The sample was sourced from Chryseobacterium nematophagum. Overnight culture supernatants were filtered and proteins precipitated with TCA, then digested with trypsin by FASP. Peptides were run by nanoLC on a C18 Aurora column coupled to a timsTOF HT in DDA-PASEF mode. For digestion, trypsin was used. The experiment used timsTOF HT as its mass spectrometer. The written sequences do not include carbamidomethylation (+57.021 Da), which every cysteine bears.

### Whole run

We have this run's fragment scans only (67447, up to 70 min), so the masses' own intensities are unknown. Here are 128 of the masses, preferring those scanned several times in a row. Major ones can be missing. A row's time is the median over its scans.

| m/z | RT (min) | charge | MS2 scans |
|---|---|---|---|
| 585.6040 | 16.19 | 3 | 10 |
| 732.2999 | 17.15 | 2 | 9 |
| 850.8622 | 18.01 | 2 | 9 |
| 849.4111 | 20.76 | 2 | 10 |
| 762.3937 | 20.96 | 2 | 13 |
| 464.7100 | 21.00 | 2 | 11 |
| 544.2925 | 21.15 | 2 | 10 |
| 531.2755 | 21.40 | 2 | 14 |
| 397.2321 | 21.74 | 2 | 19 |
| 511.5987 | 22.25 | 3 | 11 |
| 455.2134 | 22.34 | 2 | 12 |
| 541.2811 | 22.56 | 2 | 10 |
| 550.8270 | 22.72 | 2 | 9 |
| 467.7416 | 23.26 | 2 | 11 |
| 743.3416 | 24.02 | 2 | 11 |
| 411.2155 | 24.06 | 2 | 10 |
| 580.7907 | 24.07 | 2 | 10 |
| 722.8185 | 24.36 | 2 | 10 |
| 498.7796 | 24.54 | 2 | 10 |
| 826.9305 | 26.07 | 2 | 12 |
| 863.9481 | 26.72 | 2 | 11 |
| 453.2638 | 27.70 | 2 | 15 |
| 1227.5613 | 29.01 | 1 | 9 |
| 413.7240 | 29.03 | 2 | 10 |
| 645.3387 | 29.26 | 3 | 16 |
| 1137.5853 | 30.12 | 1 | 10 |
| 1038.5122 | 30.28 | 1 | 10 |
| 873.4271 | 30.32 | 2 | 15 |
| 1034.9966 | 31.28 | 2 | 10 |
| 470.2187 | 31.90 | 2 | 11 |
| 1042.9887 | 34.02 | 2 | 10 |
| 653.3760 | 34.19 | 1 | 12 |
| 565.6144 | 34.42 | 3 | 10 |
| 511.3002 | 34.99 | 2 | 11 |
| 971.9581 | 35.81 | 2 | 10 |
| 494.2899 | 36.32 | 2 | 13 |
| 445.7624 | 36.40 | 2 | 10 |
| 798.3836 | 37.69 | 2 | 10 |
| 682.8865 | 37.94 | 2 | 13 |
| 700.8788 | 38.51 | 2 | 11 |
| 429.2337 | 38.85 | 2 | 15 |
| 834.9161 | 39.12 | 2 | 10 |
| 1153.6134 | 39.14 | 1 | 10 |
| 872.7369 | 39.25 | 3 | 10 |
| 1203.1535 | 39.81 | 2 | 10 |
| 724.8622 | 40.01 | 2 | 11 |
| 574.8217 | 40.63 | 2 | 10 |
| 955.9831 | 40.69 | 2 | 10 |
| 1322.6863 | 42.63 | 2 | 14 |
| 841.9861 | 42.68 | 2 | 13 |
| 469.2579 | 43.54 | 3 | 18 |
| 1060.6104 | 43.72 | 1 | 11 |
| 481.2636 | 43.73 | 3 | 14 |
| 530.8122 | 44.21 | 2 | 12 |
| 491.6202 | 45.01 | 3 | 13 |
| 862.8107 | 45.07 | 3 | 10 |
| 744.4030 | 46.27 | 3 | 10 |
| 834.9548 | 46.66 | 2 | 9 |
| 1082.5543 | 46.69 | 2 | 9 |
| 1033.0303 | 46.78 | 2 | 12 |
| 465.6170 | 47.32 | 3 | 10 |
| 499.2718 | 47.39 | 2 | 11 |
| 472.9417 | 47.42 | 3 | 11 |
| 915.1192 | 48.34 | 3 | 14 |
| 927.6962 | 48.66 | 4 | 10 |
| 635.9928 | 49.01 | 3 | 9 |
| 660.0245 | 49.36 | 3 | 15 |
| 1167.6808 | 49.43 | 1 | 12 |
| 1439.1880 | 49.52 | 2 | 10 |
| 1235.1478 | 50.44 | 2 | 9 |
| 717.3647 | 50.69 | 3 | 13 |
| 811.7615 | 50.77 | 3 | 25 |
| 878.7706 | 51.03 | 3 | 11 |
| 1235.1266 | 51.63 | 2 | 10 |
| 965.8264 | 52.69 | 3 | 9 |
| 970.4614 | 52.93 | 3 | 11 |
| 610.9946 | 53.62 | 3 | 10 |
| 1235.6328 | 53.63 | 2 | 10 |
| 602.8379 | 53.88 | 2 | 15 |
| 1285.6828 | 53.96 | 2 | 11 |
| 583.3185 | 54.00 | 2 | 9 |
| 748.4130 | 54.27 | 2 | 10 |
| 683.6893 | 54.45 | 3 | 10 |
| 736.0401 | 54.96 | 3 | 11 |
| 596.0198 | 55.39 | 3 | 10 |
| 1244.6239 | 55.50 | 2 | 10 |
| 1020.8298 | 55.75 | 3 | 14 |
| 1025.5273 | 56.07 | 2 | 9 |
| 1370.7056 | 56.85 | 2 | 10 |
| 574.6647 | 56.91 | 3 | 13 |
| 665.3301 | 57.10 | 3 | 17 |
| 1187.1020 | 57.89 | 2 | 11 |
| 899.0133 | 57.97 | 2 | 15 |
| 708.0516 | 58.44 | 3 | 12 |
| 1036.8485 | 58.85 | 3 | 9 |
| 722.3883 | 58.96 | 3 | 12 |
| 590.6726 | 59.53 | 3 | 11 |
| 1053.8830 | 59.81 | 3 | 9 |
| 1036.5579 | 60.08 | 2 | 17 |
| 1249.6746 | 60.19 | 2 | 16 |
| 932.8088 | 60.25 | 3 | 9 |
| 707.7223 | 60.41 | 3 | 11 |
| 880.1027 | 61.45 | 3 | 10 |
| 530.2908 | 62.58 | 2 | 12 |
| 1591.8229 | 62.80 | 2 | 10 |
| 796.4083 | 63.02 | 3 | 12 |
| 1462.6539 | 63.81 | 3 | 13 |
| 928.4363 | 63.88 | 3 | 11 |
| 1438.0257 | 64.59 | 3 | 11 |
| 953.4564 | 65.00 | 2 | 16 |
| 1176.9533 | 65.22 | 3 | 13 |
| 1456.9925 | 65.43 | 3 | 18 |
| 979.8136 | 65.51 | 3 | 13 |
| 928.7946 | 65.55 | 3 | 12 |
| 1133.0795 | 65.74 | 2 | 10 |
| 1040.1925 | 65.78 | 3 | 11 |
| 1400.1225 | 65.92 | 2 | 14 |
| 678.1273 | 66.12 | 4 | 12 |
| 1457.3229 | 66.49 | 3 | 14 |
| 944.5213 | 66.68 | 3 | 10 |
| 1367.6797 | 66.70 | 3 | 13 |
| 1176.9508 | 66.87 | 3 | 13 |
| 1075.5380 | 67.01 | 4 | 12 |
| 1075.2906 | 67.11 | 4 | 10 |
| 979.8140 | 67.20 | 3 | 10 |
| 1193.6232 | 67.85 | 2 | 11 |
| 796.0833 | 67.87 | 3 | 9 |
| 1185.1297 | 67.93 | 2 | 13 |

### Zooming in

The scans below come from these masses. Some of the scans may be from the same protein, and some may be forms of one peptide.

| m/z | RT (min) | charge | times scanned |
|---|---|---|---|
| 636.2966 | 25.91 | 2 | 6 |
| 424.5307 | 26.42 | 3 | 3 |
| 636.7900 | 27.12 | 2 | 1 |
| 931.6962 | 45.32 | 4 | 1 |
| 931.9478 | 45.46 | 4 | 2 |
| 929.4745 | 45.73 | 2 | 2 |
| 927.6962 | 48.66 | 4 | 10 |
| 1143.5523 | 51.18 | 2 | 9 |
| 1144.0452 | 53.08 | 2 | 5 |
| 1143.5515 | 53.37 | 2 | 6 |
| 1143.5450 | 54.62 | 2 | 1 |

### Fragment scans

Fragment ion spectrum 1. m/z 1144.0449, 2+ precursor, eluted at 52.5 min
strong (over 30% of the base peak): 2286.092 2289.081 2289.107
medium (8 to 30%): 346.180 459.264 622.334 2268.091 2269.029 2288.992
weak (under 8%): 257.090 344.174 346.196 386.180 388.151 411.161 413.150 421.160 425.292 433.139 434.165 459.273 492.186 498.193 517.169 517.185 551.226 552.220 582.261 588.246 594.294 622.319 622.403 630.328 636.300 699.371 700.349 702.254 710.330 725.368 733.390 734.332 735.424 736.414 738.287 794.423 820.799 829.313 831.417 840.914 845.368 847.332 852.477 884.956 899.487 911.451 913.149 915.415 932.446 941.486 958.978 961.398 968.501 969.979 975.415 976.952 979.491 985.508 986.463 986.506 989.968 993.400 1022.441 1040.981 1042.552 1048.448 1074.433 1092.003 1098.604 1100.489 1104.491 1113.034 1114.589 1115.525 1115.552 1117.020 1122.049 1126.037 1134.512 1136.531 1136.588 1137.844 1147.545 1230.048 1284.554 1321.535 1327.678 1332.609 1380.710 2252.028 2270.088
Peptide: NTN[Deamidated]GQ[Deamidated]AMQIDNLSYIYLGNR
Probability: 20%
Not ruled out: N[Deamidated]TNGQ[Deamidated]AMQIDNLSYIYLGNR (confidence 15%); N[Deamidated]TNGQAMQ[Deamidated]IDNLSYIYLGNR (confidence 10%); NTN[Deamidated]GQAMQ[Deamidated]IDNLSYIYLGNR (confidence 5%)
Source protein: RHS repeat-associated core domain-containing protein (D1632_15395, A0A3M7L9P9), if the peptide is right
Ions assigned (best match): y3 346.180 | b4 388.151 | y4 459.264 | b5 517.185 | y5 622.334 | b7-NH3 702.254 | y6 735.424 | b8-H2O 829.313 | b8 847.332 | y16-H2O^2 941.486 | y8-NH3 968.501 | y17-H2O^2 969.979 | y8 985.508 | y9 1098.604 | b12-H2O 1284.554 | y11 1327.678

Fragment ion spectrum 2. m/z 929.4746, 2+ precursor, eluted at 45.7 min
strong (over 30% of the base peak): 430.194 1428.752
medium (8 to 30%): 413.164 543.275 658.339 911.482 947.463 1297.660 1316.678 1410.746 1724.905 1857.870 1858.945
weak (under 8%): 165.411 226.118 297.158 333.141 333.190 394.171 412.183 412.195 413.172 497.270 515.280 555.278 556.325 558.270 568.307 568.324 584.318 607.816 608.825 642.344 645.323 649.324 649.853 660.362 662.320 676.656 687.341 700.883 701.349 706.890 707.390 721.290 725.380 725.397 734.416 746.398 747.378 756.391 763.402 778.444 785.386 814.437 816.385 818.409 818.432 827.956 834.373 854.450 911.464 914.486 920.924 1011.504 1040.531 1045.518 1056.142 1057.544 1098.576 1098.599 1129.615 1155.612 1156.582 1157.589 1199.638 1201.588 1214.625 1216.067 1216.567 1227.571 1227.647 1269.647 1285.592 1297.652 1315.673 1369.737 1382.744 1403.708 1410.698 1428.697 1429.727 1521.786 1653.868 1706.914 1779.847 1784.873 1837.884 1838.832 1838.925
Peptide: LLYGHYAEPLGTLPQAD
Probability: 99%
Not ruled out: nothing close
Source protein: RHS repeat-associated core domain-containing protein (D1632_15395, A0A3M7L9P9)
Ions assigned: internal PQ 226.118 | internal PQA 297.158 | y3 333.141 | y4-H2O 412.183 | y4-NH3 413.164 | y4 430.194 | y5 543.275 | a5 556.325 | b5 584.318 | b11^2 607.816 | b12-H2O^2 649.324 | b12^2 658.339 | y7 701.349 | b6 747.378 | b14^2 763.402 | y8 814.437 | y15^2 816.385 | b7 818.409 | b15-H2O^2 818.432 | b16-NH3^2 854.450 | y9 911.482 | b8 947.463 | y10 1040.531 | b10 1157.589 | b11 1214.625 | b12-H2O 1297.660 | b12 1315.673 | b13-H2O 1410.746 | b13 1428.752 | b15 1653.868 | b16-H2O 1706.914 | b16 1724.905

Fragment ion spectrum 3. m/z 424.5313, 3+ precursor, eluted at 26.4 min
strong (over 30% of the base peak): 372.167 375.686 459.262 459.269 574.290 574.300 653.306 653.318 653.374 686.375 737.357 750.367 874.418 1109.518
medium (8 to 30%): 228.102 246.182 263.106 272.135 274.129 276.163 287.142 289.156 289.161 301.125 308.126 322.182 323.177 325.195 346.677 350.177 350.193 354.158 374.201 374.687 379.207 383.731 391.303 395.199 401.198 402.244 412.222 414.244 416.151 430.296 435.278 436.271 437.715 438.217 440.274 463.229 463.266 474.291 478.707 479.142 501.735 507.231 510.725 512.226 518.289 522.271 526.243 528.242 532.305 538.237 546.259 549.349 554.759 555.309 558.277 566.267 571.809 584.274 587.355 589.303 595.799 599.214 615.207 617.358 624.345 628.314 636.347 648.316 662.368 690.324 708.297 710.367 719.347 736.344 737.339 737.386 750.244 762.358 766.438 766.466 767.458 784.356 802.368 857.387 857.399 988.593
Peptide: YAYHYDGLNR
Probability: 99%
Not ruled out: nothing close
Source protein: RHS repeat-associated core domain-containing protein (D1632_15395, A0A3M7L9P9)
Ions assigned: y2-NH3 272.135 | y2 289.161 | internal AYH 372.167 | y3 402.244 | y7^2 437.715 | y4 459.269 | y8-NH3^2 510.725 | y9-NH3^2 546.259 | y9^2 554.759 | y5 574.290 | y6-H2O 719.347 | y6 737.357 | y7-NH3 857.387 | y7 874.418

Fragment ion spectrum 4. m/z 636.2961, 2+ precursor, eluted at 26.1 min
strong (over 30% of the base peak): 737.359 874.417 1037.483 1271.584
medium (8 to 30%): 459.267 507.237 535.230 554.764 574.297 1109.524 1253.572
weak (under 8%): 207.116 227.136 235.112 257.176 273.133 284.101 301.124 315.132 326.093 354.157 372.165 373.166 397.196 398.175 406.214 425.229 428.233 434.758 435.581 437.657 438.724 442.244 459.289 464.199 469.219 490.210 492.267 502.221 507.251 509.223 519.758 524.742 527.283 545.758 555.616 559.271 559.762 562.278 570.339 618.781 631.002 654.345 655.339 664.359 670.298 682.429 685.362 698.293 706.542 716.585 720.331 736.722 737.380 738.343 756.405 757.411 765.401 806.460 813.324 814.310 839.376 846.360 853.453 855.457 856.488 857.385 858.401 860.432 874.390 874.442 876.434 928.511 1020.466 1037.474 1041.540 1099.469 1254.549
The same neutral mass as scan 3, in a different charge state and at about the same time. Recurring here: scan 3's y4, y5, y6, y7 and y9^2.
Peptide: YAYHYDGLNR
Probability: 99%
Not ruled out: nothing close
Source protein: RHS repeat-associated core domain-containing protein (D1632_15395, A0A3M7L9P9)
Ions assigned: a2 207.116 | b2 235.112 | internal AYH 372.165 | b3 398.175 | y4-NH3 442.244 | y4 459.267 | a4 507.237 | b4 535.230 | y9-H2O^2 545.758 | y9^2 554.764 | y5 574.297 | a5 670.298 | b5 698.293 | y6-NH3 720.331 | y6 737.359 | b6 813.324 | y7-NH3 857.385 | y7 874.417 | y8-NH3 1020.466 | y8 1037.483 | precursor 1271.584

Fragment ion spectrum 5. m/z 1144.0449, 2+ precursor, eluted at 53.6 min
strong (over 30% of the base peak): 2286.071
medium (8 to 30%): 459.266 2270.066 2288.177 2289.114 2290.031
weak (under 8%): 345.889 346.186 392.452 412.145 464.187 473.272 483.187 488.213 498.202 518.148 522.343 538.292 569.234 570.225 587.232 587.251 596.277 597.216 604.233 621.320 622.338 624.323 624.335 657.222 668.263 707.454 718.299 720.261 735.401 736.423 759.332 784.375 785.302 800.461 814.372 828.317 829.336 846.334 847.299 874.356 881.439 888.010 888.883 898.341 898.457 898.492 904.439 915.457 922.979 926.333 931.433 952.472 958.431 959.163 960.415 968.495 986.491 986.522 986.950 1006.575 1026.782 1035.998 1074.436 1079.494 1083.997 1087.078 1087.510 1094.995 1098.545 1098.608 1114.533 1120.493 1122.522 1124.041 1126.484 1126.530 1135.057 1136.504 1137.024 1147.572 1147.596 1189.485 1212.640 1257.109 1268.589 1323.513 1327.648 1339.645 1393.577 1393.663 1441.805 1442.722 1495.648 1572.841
Peptide: NTN[Deamidated]GQAMQ[Deamidated]IDNLSYIYLGNR
Probability: 50%
Not ruled out: N[Deamidated]TNGQAMQ[Deamidated]IDNLSYIYLGNR (confidence 25%); NTNGQ[Deamidated]AMQ[Deamidated]IDNLSYIYLGNR (confidence 10%)
Source protein: RHS repeat-associated core domain-containing protein (D1632_15395, A0A3M7L9P9)
Ions assigned (best match): y3 346.186 | y4 459.266 | b5-H2O 498.202 | b6-H2O 569.234 | b6-NH3 570.225 | b6 587.251 | y5 622.338 | b7 718.299 | y6 735.401 | b8-H2O 829.336 | y7-NH3 881.439 | y7 898.492 | b9 960.415 | y8-NH3 968.495 | y9 1098.608 | precursor-H2O^2 1135.057 | b11 1189.485 | y10 1212.640 | y11 1327.648

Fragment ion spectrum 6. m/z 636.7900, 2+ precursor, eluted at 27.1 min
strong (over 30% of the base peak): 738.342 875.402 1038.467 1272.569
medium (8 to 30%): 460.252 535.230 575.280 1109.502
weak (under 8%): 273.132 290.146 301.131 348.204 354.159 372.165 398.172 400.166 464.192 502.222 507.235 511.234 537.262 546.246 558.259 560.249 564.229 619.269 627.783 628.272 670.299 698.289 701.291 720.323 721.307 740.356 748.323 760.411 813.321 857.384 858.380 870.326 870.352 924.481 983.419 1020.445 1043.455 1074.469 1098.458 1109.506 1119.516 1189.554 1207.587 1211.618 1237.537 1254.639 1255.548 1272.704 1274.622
Relative to scan 4, the neutral mass is about 0.99 Da heavier. Shared peaks include that scan's b3, b4, b5 and b6. Moved by the same mass: scan 4's y4 to 460.252, y5 to 575.280, y6 to 738.342, y7 to 875.402, y8 to 1038.467.
Peptide: YAYHYDGLN[Deamidated]R
Probability: 99%
Not ruled out: nothing close
Source protein: RHS repeat-associated core domain-containing protein (D1632_15395, A0A3M7L9P9)
Ions assigned: y2 290.146 | internal YH 301.131 | internal AYH 372.165 | b3 398.172 | y4 460.252 | internal YHY 464.192 | a4 507.235 | b4 535.230 | y9-H2O^2 546.246 | y5-NH3 558.259 | y5 575.280 | precursor-H2O^2 627.783 | precursor-NH3^2 628.272 | a5 670.299 | b5 698.289 | y6 738.342 | b6 813.321 | y7-H2O 857.384 | y7-NH3 858.380 | y7 875.402 | b8 983.419 | y8 1038.467 | b9 1098.458 | y9 1109.502 | precursor 1272.569

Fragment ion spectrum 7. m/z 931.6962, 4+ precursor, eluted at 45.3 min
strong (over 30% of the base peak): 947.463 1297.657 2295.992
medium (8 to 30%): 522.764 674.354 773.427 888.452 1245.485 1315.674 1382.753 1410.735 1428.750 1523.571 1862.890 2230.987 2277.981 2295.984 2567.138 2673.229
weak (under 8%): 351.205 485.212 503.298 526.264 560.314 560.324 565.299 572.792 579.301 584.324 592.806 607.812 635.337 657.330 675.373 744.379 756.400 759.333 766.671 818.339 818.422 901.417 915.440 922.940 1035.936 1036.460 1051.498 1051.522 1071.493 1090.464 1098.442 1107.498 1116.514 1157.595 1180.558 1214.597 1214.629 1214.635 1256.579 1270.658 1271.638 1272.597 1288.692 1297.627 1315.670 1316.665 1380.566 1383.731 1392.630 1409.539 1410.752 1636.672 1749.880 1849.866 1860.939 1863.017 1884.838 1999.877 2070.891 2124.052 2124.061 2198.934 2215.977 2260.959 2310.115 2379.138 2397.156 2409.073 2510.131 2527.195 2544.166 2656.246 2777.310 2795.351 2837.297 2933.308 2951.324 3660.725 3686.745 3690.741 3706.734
Compared with scan 2, the neutral mass is about 1865.82 Da heavier. Recurring here: scan 2's b5, b7, b8, b10, b11, b11^2, b12 and b13. Moved by the same mass: scan 2's y3 to 2198.934 (y19 here), y4 to 2295.992 (y20 here), y5 to 2409.073 (y21 here), y7 to 2567.138 (y23 here), y9 to 2777.310 (y25 here).
Peptide: LLYGHYAEPLGTLPQADHFGESM[Oxidation]EYDVNGNITR
Probability: 99%
Not ruled out: nothing close
Source protein: RHS repeat-associated core domain-containing protein (D1632_15395, A0A3M7L9P9)
Ions assigned: y4 503.298 | b9^2 522.764 | y9^2 526.264 | y5 560.314 | b10^2 579.301 | b5 584.324 | b11^2 607.812 | y6-NH3 657.330 | y6 674.354 | y7-NH3 756.400 | y7 773.427 | b7 818.422 | y8 888.452 | b8 947.463 | y18^2 1035.936 | y9 1051.522 | b10 1157.595 | y10 1180.558 | b11 1214.629 | b23^2 1272.597 | b12-H2O 1297.657 | b12 1315.670 | b13-H2O 1410.735 | b13 1428.750 | y16 1884.838 | y17 1999.877 | y18 2070.891 | b19 2124.052 | y19 2198.934 | y20-H2O 2277.981 | y20 2295.992 | b21 2310.115 | b22-H2O 2379.138 | b22 2397.156 | y21 2409.073 | y22 2510.131 | b23-NH3 2527.195 | b23 2544.166 | y23 2567.138 | b24-NH3 2656.246 | b24 2673.229 | y25 2777.310 | b26-H2O 2933.308 | b26 2951.324

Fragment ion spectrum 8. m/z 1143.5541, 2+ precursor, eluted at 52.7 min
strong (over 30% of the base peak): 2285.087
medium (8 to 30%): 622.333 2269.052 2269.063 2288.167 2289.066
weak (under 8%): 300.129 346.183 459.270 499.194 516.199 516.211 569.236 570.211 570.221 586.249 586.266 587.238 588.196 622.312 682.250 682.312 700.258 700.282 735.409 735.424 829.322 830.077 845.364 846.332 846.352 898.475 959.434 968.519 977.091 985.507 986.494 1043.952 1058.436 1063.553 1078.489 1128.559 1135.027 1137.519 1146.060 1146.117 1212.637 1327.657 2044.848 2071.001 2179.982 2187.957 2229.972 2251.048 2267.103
Peptide: NTN[Deamidated]GQAMQIDNLSYIYLGNR
Probability: 75%
Not ruled out: NTNGQ[Deamidated]AMQIDNLSYIYLGNR (confidence 15%); N[Deamidated]TNGQAMQIDNLSYIYLGNR (confidence 5%)
Source protein: RHS repeat-associated core domain-containing protein (D1632_15395, A0A3M7L9P9)
Ions assigned (best match): y3 346.183 | y4 459.270 | b5 516.199 | b6-H2O 569.236 | b6-NH3 570.211 | b6 587.238 | y5 622.333 | b7-H2O 700.282 | y6 735.409 | b8-NH3 829.322 | b8 846.332 | y7 898.475 | b9 959.434 | y8 985.507 | precursor-NH3^2 1135.027 | y10 1212.637 | y11 1327.657 | y18 2071.001

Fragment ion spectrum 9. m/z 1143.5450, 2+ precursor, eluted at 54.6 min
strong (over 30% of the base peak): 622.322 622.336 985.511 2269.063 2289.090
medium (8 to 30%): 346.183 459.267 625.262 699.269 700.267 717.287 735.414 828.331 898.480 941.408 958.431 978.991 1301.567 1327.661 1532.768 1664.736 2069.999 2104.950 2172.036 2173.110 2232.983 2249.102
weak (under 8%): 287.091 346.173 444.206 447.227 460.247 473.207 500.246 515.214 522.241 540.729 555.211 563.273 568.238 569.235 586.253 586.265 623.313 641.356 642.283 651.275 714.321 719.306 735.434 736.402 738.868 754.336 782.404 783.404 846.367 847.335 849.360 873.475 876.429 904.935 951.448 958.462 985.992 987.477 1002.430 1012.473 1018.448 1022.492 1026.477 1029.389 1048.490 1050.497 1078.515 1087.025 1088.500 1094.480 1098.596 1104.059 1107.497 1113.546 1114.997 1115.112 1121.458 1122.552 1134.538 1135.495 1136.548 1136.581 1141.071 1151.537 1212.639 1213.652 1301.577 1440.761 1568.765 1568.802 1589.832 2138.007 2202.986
Peptide: NTNGQAMQIDNLSYIYLGNR via the M+1 peak
Probability: 90%
Not ruled out: nothing close
Source protein: RHS repeat-associated core domain-containing protein (D1632_15395, A0A3M7L9P9)
Ions assigned: y3 346.183 | y4 459.267 | b5 515.214 | b6-H2O 568.238 | b6-NH3 569.235 | b6 586.253 | y5 622.336 | b7-NH3 700.267 | b7 717.287 | y6 735.414 | b8-NH3 828.331 | y7 898.480 | b9-NH3 941.408 | b9 958.431 | y8 985.511 | y9 1098.596 | precursor-NH3^2 1134.538 | y10 1212.639 | y10 13C 1213.652 | y11 1327.661 | y12 1440.761 | y13 1568.802 | y18 2069.999

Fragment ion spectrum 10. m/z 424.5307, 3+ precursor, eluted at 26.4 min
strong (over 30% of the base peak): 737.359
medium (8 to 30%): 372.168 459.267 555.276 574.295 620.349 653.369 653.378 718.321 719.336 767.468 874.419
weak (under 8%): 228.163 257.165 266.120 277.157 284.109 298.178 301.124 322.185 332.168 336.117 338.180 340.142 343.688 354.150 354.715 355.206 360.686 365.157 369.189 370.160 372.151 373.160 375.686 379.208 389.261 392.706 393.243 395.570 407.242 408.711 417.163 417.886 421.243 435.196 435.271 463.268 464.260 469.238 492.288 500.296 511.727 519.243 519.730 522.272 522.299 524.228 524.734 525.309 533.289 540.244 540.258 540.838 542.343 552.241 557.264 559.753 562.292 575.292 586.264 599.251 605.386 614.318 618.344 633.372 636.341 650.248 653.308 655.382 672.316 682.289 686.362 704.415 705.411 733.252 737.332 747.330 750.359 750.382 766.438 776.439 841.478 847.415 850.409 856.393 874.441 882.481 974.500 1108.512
The same precursor as scan 3 and at about the same time. Recurring here: that scan's y4, y5, y6 and y7.
Peptide: YAYHYDGLNR
Probability: 99%
Not ruled out: nothing close
Source protein: RHS repeat-associated core domain-containing protein (D1632_15395, A0A3M7L9P9)
Ions assigned: internal YDG 336.117 | internal AYH 372.168 | y4 459.267 | y8^2 519.243 | y5-NH3 557.264 | y5 574.295 | y6 737.359 | y7 874.419 | y9 1108.512

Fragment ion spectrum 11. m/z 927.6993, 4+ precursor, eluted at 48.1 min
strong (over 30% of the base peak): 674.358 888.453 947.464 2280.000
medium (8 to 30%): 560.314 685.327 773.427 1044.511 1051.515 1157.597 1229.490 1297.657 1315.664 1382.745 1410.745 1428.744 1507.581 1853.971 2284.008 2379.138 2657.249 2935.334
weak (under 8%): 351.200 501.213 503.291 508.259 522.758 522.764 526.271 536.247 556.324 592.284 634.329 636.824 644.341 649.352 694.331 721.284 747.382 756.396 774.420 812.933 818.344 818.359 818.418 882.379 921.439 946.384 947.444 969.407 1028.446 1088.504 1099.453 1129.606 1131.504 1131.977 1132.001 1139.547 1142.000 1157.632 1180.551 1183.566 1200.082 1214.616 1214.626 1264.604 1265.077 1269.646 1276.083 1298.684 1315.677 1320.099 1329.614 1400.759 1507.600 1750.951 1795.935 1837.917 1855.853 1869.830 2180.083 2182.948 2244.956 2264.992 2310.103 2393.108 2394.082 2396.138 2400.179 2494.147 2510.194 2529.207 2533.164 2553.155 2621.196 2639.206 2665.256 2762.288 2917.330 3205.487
Compared with scan 7, this peptide measures about 15.99 Da lighter. The peaks in common include that scan's y4, y5, y6, y7, y8, y9, y9^2 and y10. Shifted by that mass, divided by the ion's charge: scan 7's b23^2 to 1264.604, b24 to 2657.249, b26 to 2935.334, y19 to 2182.948, y20 to 2280.000.
Peptide: LLYGHYAEPLGTLPQADHFGESMEYDVNGNITR
Probability: 99%
Not ruled out: nothing close
Source protein: RHS repeat-associated core domain-containing protein (D1632_15395, A0A3M7L9P9)
Ions assigned: internal HYAE 501.213 | y4 503.291 | b9^2 522.764 | y9^2 526.271 | y5 560.314 | y6 674.358 | b6 747.382 | y7-NH3 756.396 | y7 773.427 | b7 818.418 | y8 888.453 | b8 947.464 | b9 1044.511 | y9 1051.515 | a10 1129.606 | y20-H2O^2 1131.504 | y20-NH3^2 1132.001 | b10 1157.597 | y10 1180.551 | b11 1214.616 | b23^2 1264.604 | y23^2 1276.083 | b12-H2O 1297.657 | b12 1315.664 | b24-H2O^2 1320.099 | a13 1400.759 | b13-H2O 1410.745 | b13 1428.744 | y19 2182.948 | y20 2280.000 | b21 2310.103 | b22-H2O 2379.138 | y21 2393.108 | y22 2494.147 | b23-H2O 2510.194 | y23-H2O 2533.164 | b24-H2O 2639.206 | b24 2657.249 | b26-H2O 2917.330 | b26 2935.334 | b29 3205.487

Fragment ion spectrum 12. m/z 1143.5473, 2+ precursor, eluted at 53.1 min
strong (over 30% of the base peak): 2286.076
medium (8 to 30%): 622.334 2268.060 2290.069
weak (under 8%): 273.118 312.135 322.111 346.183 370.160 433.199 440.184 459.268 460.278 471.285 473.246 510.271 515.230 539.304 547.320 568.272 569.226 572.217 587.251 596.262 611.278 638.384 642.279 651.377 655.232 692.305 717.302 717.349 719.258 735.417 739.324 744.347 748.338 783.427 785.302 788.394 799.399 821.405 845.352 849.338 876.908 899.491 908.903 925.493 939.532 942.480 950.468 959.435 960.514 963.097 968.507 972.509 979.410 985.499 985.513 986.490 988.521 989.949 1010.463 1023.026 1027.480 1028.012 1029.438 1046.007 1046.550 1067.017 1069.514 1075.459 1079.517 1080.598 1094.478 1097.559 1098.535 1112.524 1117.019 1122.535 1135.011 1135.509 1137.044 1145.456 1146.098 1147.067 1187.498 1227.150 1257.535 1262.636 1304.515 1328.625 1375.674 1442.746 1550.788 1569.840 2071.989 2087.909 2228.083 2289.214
Peptide: NTNGQAMQIDNLSYIYLGNR via the M+1 peak
Probability: 30%
Not ruled out: NTNGQAMQIDN[Deamidated]LSYIYLGNR (confidence 20%); NTNGQAMQ[Deamidated]IDNLSYIYLGNR (confidence 20%)
Source protein: RHS repeat-associated core domain-containing protein (D1632_15395, A0A3M7L9P9), if the peptide is right
Ions assigned (best match): b3-H2O 312.135 | y3 346.183 | y4 459.268 | b5 515.230 | b6-NH3 569.226 | y5 622.334 | b7 717.302 | y6 735.417 | b8 845.352 | y8 985.513 | y9-H2O 1080.598 | b11 1187.498 | y13-H2O 1550.788

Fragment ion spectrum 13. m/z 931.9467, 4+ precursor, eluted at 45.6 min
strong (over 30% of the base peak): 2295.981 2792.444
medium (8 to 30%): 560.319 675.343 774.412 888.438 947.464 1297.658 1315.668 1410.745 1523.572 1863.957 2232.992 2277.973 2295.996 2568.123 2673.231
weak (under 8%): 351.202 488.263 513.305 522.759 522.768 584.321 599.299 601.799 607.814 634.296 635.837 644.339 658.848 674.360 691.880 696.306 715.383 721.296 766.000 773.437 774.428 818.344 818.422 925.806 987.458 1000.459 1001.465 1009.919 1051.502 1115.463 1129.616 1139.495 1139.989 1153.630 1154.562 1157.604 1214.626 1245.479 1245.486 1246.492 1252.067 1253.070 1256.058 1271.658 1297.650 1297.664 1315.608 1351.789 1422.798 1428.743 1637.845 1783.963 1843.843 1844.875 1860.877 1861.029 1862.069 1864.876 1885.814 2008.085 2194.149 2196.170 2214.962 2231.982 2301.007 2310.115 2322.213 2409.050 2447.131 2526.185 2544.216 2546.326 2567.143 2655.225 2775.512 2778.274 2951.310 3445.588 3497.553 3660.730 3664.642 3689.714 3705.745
Compared with scan 7, this peptide measures about 1.00 Da heavier. The peaks in common include that scan's b11^2, b12, b13, b21, b23, b24, b26 and y5. Shifted by that mass: that scan's y6 to 675.343, y7 to 774.412, y16 to 1885.814, y23 to 2568.123, y25 to 2778.274.
Peptide: LLYGHYAEPLGTLPQADHFGESM[Oxidation]EYDVN[Deamidated]GNITR
Probability: 75%
Not ruled out: LLYGHYAEPLGTLPQADHFGESM[Oxidation]EYDVNGNITR via the M+1 peak (confidence 15%)
Source protein: RHS repeat-associated core domain-containing protein (D1632_15395, A0A3M7L9P9)
Ions assigned (best match): b9^2 522.759 | y5 560.319 | b5 584.321 | b11^2 607.814 | y6 675.343 | internal PQADHF 696.306 | y7 774.412 | b7 818.422 | b8 947.464 | y20-H2O^2 1139.989 | b10 1157.604 | b11 1214.626 | y22^2 1256.058 | b12-H2O 1297.658 | b12 1315.668 | b13-H2O 1410.745 | b13 1428.743 | y16 1885.814 | y20-CH4SO 2232.992 | b21 2310.115 | b23-H2O 2526.185 | b23 2544.216 | y23 2568.123 | b24-H2O 2655.225 | b24 2673.231 | y25 2778.274 | b26 2951.310

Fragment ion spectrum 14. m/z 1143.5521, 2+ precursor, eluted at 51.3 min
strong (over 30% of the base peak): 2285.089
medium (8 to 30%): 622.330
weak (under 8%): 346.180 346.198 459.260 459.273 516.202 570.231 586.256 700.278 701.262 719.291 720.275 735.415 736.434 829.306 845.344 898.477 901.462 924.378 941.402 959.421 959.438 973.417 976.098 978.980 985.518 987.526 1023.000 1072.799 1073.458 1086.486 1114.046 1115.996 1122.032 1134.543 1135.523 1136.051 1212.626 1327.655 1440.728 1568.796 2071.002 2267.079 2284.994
Peptide: NTN[Deamidated]GQAMQIDNLSYIYLGNR
Probability: 45%
Not ruled out: NTNGQ[Deamidated]AMQIDNLSYIYLGNR (confidence 40%)
Source protein: RHS repeat-associated core domain-containing protein (D1632_15395, A0A3M7L9P9)
Ions assigned (best match): y3 346.180 | y4 459.273 | b5 516.202 | y5 622.330 | b7-H2O 700.278 | b7-NH3 701.262 | y6 735.415 | b8-NH3 829.306 | y7 898.477 | b9-H2O 941.402 | b9 959.421 | y8 985.518 | precursor-H2O^2 1134.543 | y10 1212.626 | y11 1327.655 | y12 1440.728 | y13 1568.796 | y18 2071.002

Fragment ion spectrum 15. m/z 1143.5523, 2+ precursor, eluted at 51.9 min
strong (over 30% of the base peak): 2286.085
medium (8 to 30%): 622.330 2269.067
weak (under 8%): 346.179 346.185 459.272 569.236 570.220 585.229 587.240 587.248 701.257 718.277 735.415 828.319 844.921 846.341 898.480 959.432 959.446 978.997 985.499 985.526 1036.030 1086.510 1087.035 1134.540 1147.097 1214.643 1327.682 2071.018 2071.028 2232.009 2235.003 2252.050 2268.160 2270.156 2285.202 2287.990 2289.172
Peptide: NTN[Deamidated]GQAMQIDNLSYIYLGNR
Probability: 80%
Not ruled out: NTNGQ[Deamidated]AMQIDNLSYIYLGNR (confidence 15%)
Source protein: RHS repeat-associated core domain-containing protein (D1632_15395, A0A3M7L9P9)
Ions assigned (best match): y3 346.185 | y4 459.272 | b6-H2O 569.236 | b6-NH3 570.220 | b6 587.240 | y5 622.330 | b7-NH3 701.257 | b7 718.277 | y6 735.415 | b8-H2O 828.319 | b8 846.341 | y7 898.480 | b9 959.432 | y8 985.499 | y19^2 1086.510 | precursor-H2O^2 1134.540 | y11 1327.682 | y18 2071.018 | precursor 2286.085

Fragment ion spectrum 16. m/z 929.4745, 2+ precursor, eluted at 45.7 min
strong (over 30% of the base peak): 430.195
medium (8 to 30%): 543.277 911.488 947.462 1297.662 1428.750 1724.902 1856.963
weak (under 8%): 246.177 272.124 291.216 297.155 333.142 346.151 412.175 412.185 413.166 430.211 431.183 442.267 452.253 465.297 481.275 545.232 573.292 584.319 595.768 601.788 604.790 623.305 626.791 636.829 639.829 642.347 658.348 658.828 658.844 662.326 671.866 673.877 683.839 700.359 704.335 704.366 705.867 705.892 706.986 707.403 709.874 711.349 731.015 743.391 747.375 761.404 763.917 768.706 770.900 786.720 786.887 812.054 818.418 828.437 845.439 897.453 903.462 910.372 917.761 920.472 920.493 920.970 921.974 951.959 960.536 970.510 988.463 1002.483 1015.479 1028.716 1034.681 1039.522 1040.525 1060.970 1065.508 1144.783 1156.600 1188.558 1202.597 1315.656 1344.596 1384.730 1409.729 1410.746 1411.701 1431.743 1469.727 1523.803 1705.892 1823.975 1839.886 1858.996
Same precursor as scan 2 and at about the same time. Recurring here: scan 2's b12^2, b13, b16, y3, y4, y5, y9 and y10.
Peptide: LLYGHYAEPLGTLPQAD
Probability: 99%
Not ruled out: nothing close
Source protein: RHS repeat-associated core domain-containing protein (D1632_15395, A0A3M7L9P9)
Ions assigned: internal PQA 297.155 | y3 333.142 | y4-H2O 412.185 | y4-NH3 413.166 | y4 430.195 | y5 543.277 | b5 584.319 | b12^2 658.348 | b12^2 13C 658.844 | b13-H2O^2 705.867 | b6 747.375 | b7 818.418 | y9 911.488 | precursor-H2O^2 920.472 | precursor-NH3^2 920.970 | b8 947.462 | y10 1040.525 | b12-H2O 1297.662 | b12 1315.656 | b13-H2O 1410.746 | y13 1411.701 | b13 1428.750 | b16 1724.902

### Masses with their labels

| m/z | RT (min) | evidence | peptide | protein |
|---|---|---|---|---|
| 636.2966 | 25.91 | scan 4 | YAYHYDGLNR | RHS repeat-associated core domain-containing protein (A0A3M7L9P9) |
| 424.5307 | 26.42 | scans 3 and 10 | YAYHYDGLNR | RHS repeat-associated core domain-containing protein (A0A3M7L9P9) |
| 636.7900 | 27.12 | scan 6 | YAYHYDGLN[Deamidated]R | RHS repeat-associated core domain-containing protein (A0A3M7L9P9) |
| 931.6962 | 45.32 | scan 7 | LLYGHYAEPLGTLPQADHFGESM[Oxidation]EYDVNGNITR | RHS repeat-associated core domain-containing protein (A0A3M7L9P9) |
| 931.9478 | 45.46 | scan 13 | LLYGHYAEPLGTLPQADHFGESM[Oxidation]EYDVN[Deamidated]GNITR (uncertain) | RHS repeat-associated core domain-containing protein (A0A3M7L9P9) |
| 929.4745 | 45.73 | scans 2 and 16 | LLYGHYAEPLGTLPQAD | RHS repeat-associated core domain-containing protein (A0A3M7L9P9) |
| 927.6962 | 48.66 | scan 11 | LLYGHYAEPLGTLPQADHFGESMEYDVNGNITR | RHS repeat-associated core domain-containing protein (A0A3M7L9P9) |
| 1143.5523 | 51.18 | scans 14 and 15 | NTN[Deamidated]GQAMQIDNLSYIYLGNR (site uncertain) | RHS repeat-associated core domain-containing protein (A0A3M7L9P9) |
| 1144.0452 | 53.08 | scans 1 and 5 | NTN[Deamidated]GQAMQ[Deamidated]IDNLSYIYLGNR (site uncertain) | RHS repeat-associated core domain-containing protein (A0A3M7L9P9) |
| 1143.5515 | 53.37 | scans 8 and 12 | NTN[Deamidated]GQAMQIDNLSYIYLGNR (site uncertain) | RHS repeat-associated core domain-containing protein (A0A3M7L9P9) |
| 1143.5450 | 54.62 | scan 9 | NTNGQAMQIDNLSYIYLGNR via the M+1 peak | RHS repeat-associated core domain-containing protein (A0A3M7L9P9) |

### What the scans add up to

- Scans 2, 3, 4, 5, 6, 7, 8, 9, 10, 11, 13, 14, 15 and 16: 4 peptides of RHS repeat-associated core domain-containing protein (D1632_15395, A0A3M7L9P9). These scans cover residues 602-644 and 651-670 of its 1097 residues. Scans 1 and 12 may belong here too.